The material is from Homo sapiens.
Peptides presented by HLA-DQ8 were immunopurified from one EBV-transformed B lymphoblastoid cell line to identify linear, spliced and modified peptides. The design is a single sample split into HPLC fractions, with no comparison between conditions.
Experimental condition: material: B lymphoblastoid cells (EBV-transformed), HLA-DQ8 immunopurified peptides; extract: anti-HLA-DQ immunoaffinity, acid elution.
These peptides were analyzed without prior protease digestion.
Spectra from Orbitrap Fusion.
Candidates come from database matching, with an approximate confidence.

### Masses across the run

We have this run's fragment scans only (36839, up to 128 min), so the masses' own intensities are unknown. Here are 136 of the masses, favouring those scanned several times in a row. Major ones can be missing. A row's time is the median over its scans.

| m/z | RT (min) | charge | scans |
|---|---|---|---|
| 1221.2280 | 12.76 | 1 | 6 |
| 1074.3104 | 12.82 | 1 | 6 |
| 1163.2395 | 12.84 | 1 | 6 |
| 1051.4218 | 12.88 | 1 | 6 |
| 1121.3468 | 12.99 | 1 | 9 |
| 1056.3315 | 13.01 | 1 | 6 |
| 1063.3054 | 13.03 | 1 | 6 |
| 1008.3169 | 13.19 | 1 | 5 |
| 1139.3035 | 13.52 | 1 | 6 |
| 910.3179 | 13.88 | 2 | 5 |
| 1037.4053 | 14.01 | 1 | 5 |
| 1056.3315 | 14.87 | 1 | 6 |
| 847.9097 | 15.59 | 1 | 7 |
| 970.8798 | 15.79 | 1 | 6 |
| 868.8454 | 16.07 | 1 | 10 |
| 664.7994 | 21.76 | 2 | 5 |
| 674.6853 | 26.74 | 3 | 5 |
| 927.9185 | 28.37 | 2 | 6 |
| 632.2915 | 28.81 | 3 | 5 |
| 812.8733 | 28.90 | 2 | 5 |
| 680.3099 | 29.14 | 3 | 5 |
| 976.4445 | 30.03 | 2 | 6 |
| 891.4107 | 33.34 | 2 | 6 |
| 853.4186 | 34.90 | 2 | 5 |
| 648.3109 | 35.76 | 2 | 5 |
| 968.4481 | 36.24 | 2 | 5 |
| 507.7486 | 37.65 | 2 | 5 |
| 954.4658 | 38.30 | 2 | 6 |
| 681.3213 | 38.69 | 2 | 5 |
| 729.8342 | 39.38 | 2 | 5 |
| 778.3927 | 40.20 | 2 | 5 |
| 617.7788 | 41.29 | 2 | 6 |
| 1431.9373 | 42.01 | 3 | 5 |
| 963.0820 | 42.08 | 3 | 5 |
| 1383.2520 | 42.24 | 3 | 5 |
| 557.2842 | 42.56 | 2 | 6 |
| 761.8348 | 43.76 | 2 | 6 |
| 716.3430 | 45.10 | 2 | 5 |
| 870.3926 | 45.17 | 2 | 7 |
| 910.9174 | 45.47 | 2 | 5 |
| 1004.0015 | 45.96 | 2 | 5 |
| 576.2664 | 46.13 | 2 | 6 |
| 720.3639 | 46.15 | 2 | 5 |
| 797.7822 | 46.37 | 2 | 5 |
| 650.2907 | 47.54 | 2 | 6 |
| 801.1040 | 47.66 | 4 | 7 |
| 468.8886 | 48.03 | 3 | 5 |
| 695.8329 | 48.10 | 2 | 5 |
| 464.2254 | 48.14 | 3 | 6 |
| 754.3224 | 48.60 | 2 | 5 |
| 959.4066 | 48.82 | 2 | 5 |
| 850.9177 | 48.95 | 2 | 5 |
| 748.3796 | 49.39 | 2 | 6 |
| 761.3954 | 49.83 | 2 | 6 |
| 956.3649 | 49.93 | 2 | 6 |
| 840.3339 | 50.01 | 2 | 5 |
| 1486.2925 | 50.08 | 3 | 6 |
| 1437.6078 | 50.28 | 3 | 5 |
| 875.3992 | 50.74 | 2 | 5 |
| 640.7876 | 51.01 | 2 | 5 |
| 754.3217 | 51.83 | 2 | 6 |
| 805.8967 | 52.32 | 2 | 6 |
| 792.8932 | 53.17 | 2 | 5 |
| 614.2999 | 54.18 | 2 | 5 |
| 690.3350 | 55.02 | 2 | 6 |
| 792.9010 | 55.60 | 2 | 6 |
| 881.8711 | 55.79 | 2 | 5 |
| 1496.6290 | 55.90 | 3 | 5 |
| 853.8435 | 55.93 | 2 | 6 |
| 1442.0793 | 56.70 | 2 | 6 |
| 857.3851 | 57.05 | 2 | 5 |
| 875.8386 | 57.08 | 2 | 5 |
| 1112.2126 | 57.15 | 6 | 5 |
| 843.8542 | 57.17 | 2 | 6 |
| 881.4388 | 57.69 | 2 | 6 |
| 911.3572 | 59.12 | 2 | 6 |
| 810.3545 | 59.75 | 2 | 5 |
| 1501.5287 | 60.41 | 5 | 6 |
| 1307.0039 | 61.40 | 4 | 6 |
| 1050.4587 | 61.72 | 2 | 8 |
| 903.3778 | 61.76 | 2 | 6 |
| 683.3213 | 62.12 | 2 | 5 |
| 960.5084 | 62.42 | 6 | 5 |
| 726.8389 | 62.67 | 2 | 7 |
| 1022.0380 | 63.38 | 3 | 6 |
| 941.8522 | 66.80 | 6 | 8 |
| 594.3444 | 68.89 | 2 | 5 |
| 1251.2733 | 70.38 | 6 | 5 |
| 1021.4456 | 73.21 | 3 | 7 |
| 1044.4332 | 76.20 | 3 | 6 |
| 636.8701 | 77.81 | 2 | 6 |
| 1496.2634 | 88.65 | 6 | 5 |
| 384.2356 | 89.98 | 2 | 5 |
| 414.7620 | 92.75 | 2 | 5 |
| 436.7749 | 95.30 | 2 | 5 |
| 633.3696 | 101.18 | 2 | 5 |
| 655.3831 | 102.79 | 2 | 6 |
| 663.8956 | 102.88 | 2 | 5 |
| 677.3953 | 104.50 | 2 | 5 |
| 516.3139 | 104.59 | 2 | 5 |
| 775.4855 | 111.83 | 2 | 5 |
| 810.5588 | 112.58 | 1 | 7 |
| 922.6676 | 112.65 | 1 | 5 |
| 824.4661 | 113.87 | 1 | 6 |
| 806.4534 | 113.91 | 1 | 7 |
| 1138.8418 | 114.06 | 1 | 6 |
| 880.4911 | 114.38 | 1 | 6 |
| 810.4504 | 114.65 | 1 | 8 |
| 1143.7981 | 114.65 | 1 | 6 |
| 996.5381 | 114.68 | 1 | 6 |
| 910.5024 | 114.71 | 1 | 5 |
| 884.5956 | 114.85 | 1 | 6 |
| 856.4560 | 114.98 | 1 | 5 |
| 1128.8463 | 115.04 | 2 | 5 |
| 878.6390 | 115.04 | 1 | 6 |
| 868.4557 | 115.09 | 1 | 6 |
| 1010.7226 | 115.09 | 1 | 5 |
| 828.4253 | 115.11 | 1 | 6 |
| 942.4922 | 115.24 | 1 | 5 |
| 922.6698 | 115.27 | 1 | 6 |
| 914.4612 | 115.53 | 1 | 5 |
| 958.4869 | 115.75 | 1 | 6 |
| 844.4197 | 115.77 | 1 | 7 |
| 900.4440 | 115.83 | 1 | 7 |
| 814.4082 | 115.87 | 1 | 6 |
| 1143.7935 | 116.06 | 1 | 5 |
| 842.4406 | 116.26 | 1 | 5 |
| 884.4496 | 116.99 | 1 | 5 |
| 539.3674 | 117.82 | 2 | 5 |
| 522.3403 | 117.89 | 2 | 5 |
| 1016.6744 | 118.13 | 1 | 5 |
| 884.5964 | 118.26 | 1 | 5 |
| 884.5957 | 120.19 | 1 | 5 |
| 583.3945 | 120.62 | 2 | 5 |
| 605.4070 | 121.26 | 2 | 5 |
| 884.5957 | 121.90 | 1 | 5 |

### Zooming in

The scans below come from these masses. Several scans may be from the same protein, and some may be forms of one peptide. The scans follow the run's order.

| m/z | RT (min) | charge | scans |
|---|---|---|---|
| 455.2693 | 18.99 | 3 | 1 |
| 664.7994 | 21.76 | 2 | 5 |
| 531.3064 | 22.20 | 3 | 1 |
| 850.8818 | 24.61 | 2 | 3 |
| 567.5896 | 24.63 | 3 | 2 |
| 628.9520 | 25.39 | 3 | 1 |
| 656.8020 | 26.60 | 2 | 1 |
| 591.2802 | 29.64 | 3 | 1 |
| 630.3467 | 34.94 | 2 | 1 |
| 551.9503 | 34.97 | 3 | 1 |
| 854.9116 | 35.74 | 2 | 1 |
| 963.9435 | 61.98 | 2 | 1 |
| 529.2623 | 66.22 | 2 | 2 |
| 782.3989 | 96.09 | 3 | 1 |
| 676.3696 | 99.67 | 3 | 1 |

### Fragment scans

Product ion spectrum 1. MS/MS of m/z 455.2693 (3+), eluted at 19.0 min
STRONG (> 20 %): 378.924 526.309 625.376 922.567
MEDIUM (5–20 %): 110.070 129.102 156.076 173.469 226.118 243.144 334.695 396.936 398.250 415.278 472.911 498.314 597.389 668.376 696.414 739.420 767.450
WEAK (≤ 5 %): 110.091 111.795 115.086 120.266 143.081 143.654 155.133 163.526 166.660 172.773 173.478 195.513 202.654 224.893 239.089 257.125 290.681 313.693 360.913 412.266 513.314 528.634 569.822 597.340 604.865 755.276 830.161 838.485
Peak labels: 526.309 = b5, 625.376 = b6, 668.376 = y6, 156.076 = y1, 498.314 = a5, 739.420 = y7, 398.250 = b4, 696.414 = b7, 110.070 = H immonium, 334.695 = y6(2+), 243.144 = int. NK, 767.450 = b8, 597.340 = y5, 412.266 = y3, 838.485 = b9, 604.865 = b12(2+), 257.125 = int. AGQ, 143.081 = int. AA, 115.086 = int. AA-28
Suggested sequence: RIAGQVAAANKKH
Posterior probability: 99%
Alternative assignments: -
Source protein: Small ribosomal subunit protein eS19 (RPS19, P39019)

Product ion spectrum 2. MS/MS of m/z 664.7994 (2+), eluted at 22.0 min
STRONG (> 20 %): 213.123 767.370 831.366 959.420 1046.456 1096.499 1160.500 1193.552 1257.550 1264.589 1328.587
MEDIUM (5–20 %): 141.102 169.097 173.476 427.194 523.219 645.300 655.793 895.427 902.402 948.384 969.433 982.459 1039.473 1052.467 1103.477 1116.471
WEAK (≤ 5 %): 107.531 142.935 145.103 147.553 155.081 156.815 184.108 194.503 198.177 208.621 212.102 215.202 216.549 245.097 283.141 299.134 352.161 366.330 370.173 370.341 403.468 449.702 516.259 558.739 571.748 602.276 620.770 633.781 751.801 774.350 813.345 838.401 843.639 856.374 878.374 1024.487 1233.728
Peak labels: 1257.550 = y13, 1193.552 = y13-64, 1328.587 = precursor, 1096.499 = y12-64, 1160.500 = y12, 831.366 = y7, 213.123 = y2, 959.420 = y9, 1046.456 = y10, 767.370 = y7-64, 895.427 = y9-64, 982.459 = y10-64, 141.102 = a2, 1039.473 = y11-64, 1116.471 = b12, 427.194 = b6, 169.097 = b2, 902.402 = y8, 969.433 = b11, 655.793 = precursor-18(2+), 1103.477 = y11, 645.300 = y5, 838.401 = y8-64, 571.748 = y12-18(2+), 212.102 = int. PGG, 352.161 = b5-18, 516.259 = y4, 620.770 = y13-17(2+), 283.141 = b4, 774.350 = y6, 558.739 = b12(2+), 813.345 = b10, 370.173 = b5, 155.081 = int. PG, 299.134 = int. PGGS, 245.097 = int. M[Oxidation]P
Suggested sequence: APGGSGAGEERM[Oxidation]PP
Posterior probability: 99%
Alternative assignments: -
Source protein: Interleukin-2 receptor subunit beta (IL2RB, P14784)

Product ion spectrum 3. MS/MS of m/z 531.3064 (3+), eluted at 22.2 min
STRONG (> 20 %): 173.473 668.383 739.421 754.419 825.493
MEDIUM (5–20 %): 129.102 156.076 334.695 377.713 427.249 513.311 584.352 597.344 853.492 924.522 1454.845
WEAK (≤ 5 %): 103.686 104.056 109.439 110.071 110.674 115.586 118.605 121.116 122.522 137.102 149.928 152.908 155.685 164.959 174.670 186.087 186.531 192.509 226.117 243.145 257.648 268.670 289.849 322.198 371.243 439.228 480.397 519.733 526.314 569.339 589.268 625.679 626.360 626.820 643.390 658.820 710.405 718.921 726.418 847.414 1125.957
Relative to scan 1, this peptide measures about 228.11 Da heavier. The peaks in common include scan 1's y1, y5, y6, y6(2+) and y7. Shifted by that mass, divided by the ion's charge: that scan's b4 to 626.360 (b6 here), b5 to 754.419 (b7 here), b6 to 853.492 (b8 here), b7 to 924.522 (b9 here), b12(2+) to 718.921 (b14(2+) here).
Peak labels: 754.419 = b7, 739.421 = y7, 668.383 = y6, 825.493 = a8, 853.492 = b8, 597.344 = y5, 156.076 = y1, 377.713 = b7(2+), 334.695 = y6(2+), 427.249 = b8(2+), 924.522 = b9, 110.071 = H immonium, 626.360 = b6, 718.921 = b14(2+), 710.405 = b14-17(2+), 569.339 = b5, 243.145 = int. NK, 186.087 = int. GQ
Suggested sequence: LDRIAGQVAAANKKH
Posterior probability: 99%
Alternative assignments: -
Source protein: Small ribosomal subunit protein eS19 (RPS19, P39019)

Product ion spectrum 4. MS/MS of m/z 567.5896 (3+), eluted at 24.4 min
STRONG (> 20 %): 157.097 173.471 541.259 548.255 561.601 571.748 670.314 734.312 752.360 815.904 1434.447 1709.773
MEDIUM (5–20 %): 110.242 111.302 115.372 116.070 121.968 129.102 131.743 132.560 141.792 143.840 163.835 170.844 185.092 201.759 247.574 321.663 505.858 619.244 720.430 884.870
Peak labels: 734.312 = y6, 670.314 = y6-64, 541.259 = b6, 752.360 = b9, 571.748 = y12-18(2+), 157.097 = a2, 548.255 = y4, 185.092 = b2, 116.070 = y1
Suggested sequence: SPPSTAPGGSGAGEERM[Oxidation]P
Posterior probability: 90%
Alternative assignments: -
Source protein: Interleukin-2 receptor subunit beta (IL2RB, P14784)

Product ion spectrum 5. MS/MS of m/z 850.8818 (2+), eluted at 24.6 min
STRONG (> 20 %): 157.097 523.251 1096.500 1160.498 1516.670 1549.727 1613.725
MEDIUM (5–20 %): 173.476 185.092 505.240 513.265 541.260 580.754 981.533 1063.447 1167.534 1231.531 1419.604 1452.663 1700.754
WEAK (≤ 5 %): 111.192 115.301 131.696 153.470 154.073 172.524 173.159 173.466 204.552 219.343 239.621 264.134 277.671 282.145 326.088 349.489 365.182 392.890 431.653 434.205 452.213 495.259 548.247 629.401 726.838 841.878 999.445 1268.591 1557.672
The same neutral mass as scan 4, in a different charge state and at about the same time. The peaks in common include scan 4's b2, b6 and y4.
Peak labels: 1160.498 = y12, 1096.500 = y12-64, 1613.725 = y17, 1516.670 = y16, 1549.727 = y17-64, 157.097 = a2, 523.251 = b6-18, 541.260 = b6, 1452.663 = y16-64, 185.092 = b2, 1700.754 = precursor, 1063.447 = y11, 580.754 = y12(2+), 1167.534 = y13-64, 1231.531 = y13, 1419.604 = y15, 513.265 = a6, 452.213 = b5-18, 1268.591 = y14-64, 999.445 = y11-64, 264.134 = b3-18, 282.145 = b3, 841.878 = precursor-18(2+), 548.247 = y4
Suggested sequence: SPPSTAPGGSGAGEERM[Oxidation]P
Posterior probability: 90%
Alternative assignments: -
Source protein: Interleukin-2 receptor subunit beta (IL2RB, P14784)

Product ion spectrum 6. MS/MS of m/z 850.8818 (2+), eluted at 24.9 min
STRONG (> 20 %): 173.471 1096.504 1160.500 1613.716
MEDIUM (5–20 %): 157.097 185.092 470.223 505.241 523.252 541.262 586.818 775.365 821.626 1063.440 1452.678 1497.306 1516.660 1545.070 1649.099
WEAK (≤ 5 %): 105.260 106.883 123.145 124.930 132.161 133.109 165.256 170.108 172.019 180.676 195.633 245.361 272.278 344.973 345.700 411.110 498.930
The same precursor as scan 5 and at about the same time. The peaks in common include scan 5's b2, b6, y11, y12, y16 and y17.
Peak labels: 1160.500 = y12, 1096.504 = y12-64, 1613.716 = y17, 523.252 = b6-18, 157.097 = a2, 185.092 = b2, 541.262 = b6, 1063.440 = y11, 1516.660 = y16, 470.223 = b5
Suggested sequence: SPPSTAPGGSGAGEERM[Oxidation]P
Posterior probability: 90%
Alternative assignments: -
Source protein: Interleukin-2 receptor subunit beta (IL2RB, P14784)

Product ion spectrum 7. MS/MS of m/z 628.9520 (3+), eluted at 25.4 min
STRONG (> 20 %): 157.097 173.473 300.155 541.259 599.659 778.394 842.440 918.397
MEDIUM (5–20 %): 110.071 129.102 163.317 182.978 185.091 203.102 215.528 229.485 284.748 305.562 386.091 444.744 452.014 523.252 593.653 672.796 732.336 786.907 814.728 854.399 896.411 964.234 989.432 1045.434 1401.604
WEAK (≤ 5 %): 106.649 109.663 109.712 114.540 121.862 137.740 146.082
Against scan 5, this peptide measures about 184.09 Da heavier. Shared peaks include that scan's b2 and b6. Shifted by that mass, divided by the ion's charge: that scan's y4 to 732.336 (y6 here), y12(2+) to 672.796 (y14(2+) here).
Peak labels: 300.155 = y3, 541.259 = b6, 918.397 = y8, 157.097 = a2, 185.091 = b2, 732.336 = y6, 854.399 = y8-64, 523.252 = b6-18, 896.411 = b11, 989.432 = y9, 672.796 = y14(2+), 203.102 = y2
Suggested sequence: SPPSTAPGGSGAGEERM[Oxidation]PPS
Posterior probability: 90%
Alternative assignments: -
Source protein: Interleukin-2 receptor subunit beta (IL2RB, P14784)

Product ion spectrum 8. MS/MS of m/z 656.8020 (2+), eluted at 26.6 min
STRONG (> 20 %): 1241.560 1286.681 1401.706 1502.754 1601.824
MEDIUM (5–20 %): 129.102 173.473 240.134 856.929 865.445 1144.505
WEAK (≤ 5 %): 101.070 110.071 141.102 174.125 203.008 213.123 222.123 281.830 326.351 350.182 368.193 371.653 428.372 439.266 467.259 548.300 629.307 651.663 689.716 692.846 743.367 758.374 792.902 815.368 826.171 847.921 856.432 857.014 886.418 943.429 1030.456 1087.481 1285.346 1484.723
Compared with scan 2, this peptide measures about 15.99 Da lighter. The peaks in common include scan 2's y2. Moved by the same mass: scan 2's y5 to 629.307, y7 to 815.368, y8 to 886.418, y9 to 943.429, y10 to 1030.456.
Peak labels: 1241.560 = y13, 1144.505 = y12, 213.123 = y2, 943.429 = y9, 1030.456 = y10, 1087.481 = y11, 815.368 = y7, 886.418 = y8, 629.307 = y5, 141.102 = a2
Suggested sequence: APGGSGAGEERMPP
Posterior probability: 99%
Alternative assignments: -
Source protein: Interleukin-2 receptor subunit beta (IL2RB, P14784)

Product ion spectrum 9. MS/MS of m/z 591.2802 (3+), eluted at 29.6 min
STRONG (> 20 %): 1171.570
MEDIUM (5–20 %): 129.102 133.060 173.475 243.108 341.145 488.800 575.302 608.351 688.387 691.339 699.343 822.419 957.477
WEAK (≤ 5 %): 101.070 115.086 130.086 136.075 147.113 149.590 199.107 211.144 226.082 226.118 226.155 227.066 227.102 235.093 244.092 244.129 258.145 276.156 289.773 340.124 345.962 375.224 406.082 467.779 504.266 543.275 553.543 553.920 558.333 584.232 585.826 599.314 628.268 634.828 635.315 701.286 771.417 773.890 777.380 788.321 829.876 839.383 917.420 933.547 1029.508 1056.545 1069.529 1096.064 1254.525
Peak labels: 1171.570 = b11, 957.477 = b9, 699.343 = b13(2+), 608.351 = b6, 133.060 = y1, 341.145 = int. PEN, 243.108 = y2-18, 227.102 = int. PE, 1056.545 = b10, 244.092 = y2-17, 199.107 = int. PE-28, 101.070 = Q immonium, 584.232 = y5-17, 771.417 = b7, 115.086 = a2, 634.828 = b12(2+), 136.075 = Y immonium
Suggested sequence: AALKSHYADVDPENQN
Posterior probability: 99%
Alternative assignments: -
Source protein: Sodium-coupled neutral amino acid symporter 2 (SLC38A2, Q96QD8)

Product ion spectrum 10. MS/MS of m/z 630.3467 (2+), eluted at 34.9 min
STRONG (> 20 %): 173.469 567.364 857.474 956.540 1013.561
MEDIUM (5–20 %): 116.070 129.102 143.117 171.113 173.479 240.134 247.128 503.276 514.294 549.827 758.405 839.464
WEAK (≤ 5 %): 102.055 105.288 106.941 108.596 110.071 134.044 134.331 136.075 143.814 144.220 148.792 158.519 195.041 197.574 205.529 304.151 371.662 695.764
Peak labels: 1013.561 = b10, 857.474 = b8, 956.540 = b9, 143.117 = int. GI-28, 171.113 = int. GI, 758.405 = b7, 839.464 = b8-18, 247.128 = y2, 304.151 = y3, 102.055 = E immonium, 134.044 = y1
Suggested sequence: KKEDVGTVVGID
Posterior probability: 90%
Alternative assignments: -
Source protein: Endoplasmic reticulum chaperone BiP (HSPA5, P11021)

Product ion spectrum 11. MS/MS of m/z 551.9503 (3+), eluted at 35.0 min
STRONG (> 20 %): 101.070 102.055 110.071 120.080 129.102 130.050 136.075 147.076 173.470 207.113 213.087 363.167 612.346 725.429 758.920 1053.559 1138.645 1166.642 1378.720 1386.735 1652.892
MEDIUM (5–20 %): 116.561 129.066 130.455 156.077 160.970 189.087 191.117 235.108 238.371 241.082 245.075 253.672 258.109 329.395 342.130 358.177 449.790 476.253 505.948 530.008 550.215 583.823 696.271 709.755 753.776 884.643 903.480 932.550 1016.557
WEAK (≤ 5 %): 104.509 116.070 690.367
Peak labels: 1138.645 = a10, 1053.559 = b9, 130.050 = y1-17, 1378.720 = b12, 136.075 = Y immonium, 147.076 = y1, 110.071 = H immonium, 1166.642 = b10, 102.055 = E immonium, 207.113 = a2, 363.167 = b3, 101.070 = Q immonium, 342.130 = int. PDE, 583.823 = b10(2+), 235.108 = b2, 476.253 = b4, 258.109 = y2-18, 129.066 = y1-18
Suggested sequence: AYQIIHRNGIPDEQ
Posterior probability: 99%
Alternative assignments: -
Source protein: Legumain (LGMN, Q99538)

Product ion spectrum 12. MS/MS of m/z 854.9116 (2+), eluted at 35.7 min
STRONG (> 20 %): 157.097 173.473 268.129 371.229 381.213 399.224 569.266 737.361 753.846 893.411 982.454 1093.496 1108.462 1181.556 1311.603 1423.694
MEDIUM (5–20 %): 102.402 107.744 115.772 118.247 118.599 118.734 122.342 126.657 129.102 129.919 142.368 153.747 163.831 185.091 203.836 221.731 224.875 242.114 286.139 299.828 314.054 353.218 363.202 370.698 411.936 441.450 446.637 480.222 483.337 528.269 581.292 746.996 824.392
Peak labels: 982.454 = y10, 1181.556 = y12, 737.361 = y7, 268.129 = b3-18, 381.213 = b4-18, 569.266 = y5, 1093.496 = y11-17, 1423.694 = y14, 753.846 = b15(2+), 157.097 = a2, 371.229 = a4, 399.224 = b4, 286.139 = b3, 824.392 = y8, 528.269 = b5, 581.292 = b6-18, 480.222 = int. HDNI, 185.091 = b2
Suggested sequence: SPTIEAQGTSPAHDNIA
Posterior probability: 99%
Alternative assignments: -
Source protein: Inositol 1,4,5-triphosphate receptor associated 2 (IRAG2, Q12912)

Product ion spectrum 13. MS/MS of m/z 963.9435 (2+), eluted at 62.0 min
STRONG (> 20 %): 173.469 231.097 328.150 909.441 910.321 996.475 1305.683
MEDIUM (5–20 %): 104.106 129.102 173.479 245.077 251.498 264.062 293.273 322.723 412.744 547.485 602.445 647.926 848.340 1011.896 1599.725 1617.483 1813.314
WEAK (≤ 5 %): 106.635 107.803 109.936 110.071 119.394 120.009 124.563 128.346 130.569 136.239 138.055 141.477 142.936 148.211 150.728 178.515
Peak labels: 328.150 = y3, 996.475 = y9, 1305.683 = y12, 231.097 = y2, 909.441 = y8, 1599.725 = b14, 245.077 = int. DE
Suggested sequence: [Acetyl]-M[Oxidation]DETSPLVSPERAQPPD
Posterior probability: 90%
Alternative assignments: -
Source protein: Phosphatidylinositol 4-kinase type 2-alpha (PI4K2A, Q9BTU6)

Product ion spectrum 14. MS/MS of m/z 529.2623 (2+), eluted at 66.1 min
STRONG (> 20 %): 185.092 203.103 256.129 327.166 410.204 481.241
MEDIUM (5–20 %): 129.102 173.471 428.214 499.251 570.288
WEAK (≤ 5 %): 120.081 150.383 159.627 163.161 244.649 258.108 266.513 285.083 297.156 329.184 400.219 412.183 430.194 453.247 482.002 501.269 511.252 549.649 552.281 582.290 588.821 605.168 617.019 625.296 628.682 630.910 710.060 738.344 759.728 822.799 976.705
Peak labels: 203.103 = y2, 481.241 = b6-18, 410.204 = b5-18, 256.129 = b3, 185.092 = b2, 327.166 = b4, 570.288 = b7, 428.214 = b5, 499.251 = b6, 552.281 = b7-18, 738.344 = b9-18, 400.219 = a5, 258.108 = int. AEG
Suggested sequence: [Acetyl]-AAAATAAEGVPS
Posterior probability: 99%
Alternative assignments: -
Source protein: SH3KBP1-binding protein 1 (SHKBP1, Q8TBC3)

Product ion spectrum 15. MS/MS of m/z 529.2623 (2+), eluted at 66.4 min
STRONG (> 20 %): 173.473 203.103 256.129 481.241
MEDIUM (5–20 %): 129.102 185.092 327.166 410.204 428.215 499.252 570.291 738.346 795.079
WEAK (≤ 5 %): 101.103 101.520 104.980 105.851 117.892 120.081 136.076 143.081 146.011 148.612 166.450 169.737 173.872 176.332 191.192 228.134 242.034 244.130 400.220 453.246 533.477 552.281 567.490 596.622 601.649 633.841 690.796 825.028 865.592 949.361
The same precursor as scan 14 and at about the same time. The peaks in common include scan 14's b2, b3, b4, b5, b6, b7 and y2.
Peak labels: 203.103 = y2, 481.241 = b6-18, 256.129 = b3, 410.204 = b5-18, 327.166 = b4, 428.215 = b5, 185.092 = b2, 570.291 = b7, 499.252 = b6, 738.346 = b9-18, 552.281 = b7-18, 228.134 = a3, 400.220 = a5, 244.130 = int. AAT, 143.081 = int. AA
Suggested sequence: [Acetyl]-AAAATAAEGVPS
Posterior probability: 99%
Alternative assignments: -
Source protein: SH3KBP1-binding protein 1 (SHKBP1, Q8TBC3)

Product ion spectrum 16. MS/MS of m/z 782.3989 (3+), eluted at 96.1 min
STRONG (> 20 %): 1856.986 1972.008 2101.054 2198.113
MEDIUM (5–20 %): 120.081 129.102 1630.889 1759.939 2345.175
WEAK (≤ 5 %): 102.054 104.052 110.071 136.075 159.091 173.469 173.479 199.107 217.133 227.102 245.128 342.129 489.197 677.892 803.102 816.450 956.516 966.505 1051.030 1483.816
Peak labels: 1856.986 = y16, 2198.113 = y19, 2101.054 = y18, 1972.008 = y17, 2345.175 = precursor, 120.081 = F immonium, 1630.889 = y14, 1759.939 = y15, 342.129 = int. PED, 1483.816 = y13, 489.197 = b4, 227.102 = int. PE, 199.107 = int. PE-28, 677.892 = y12(2+), 217.133 = a2, 245.128 = b2, 102.054 = E immonium, 1051.030 = y18(2+)
Suggested sequence: FPEDPEFEAVVRQAELAIER
Posterior probability: 90%
Alternative assignments: -
Source protein: Phosphatidylinositol 4-kinase type 2-alpha (PI4K2A, Q9BTU6)

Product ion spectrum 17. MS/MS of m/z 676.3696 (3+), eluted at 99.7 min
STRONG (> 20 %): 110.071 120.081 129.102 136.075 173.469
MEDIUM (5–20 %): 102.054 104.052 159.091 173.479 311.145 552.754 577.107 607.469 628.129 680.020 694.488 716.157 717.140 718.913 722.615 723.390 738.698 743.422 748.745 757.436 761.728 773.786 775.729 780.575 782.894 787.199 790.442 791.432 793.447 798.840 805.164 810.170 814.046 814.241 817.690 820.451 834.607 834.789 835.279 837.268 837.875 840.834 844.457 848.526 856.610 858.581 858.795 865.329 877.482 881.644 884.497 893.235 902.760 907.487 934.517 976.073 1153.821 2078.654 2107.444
Peak labels: none made
Suggested sequence: unidentified

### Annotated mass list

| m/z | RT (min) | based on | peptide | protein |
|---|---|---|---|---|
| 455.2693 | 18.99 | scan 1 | RIAGQVAAANKKH | RPS19 |
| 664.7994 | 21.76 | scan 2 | APGGSGAGEERM[Oxidation]PP | IL2RB |
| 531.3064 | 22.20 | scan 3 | LDRIAGQVAAANKKH | RPS19 |
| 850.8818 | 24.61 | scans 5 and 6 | SPPSTAPGGSGAGEERM[Oxidation]P | IL2RB |
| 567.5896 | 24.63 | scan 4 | SPPSTAPGGSGAGEERM[Oxidation]P | IL2RB |
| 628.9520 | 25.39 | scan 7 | SPPSTAPGGSGAGEERM[Oxidation]PPS | IL2RB |
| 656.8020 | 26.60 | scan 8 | APGGSGAGEERMPP | IL2RB |
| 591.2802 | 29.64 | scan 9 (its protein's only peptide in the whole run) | AALKSHYADVDPENQN | SLC38A2 (rests on one peptide) |
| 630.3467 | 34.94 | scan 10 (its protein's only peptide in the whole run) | KKEDVGTVVGID | HSPA5 (rests on one peptide) |
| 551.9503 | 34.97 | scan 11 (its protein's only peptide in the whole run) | AYQIIHRNGIPDEQ | LGMN (rests on one peptide) |
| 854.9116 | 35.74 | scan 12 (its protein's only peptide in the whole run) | SPTIEAQGTSPAHDNIA | IRAG2 (rests on one peptide) |
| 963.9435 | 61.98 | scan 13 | [Acetyl]-M[Oxidation]DETSPLVSPERAQPPD | PI4K2A |
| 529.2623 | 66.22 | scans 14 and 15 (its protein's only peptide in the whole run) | [Acetyl]-AAAATAAEGVPS | SHKBP1 (rests on one peptide) |
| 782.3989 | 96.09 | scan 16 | FPEDPEFEAVVRQAELAIER | PI4K2A |
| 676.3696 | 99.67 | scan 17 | unknown | - |

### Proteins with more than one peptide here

- Scans 1 and 3: 2 peptides of Small ribosomal subunit protein eS19 (RPS19, P39019). These scans cover residues 131-145 of its 145 residues.
- Scans 2, 4, 5, 6, 7 and 8: 3 peptides of Interleukin-2 receptor subunit beta (IL2RB, P14784). These scans cover residues 439-458 of its 551 residues.
- Scans 13 and 16: 2 peptides of Phosphatidylinositol 4-kinase type 2-alpha (PI4K2A, Q9BTU6). These scans cover residues 1-17 and 104-123 of its 479 residues.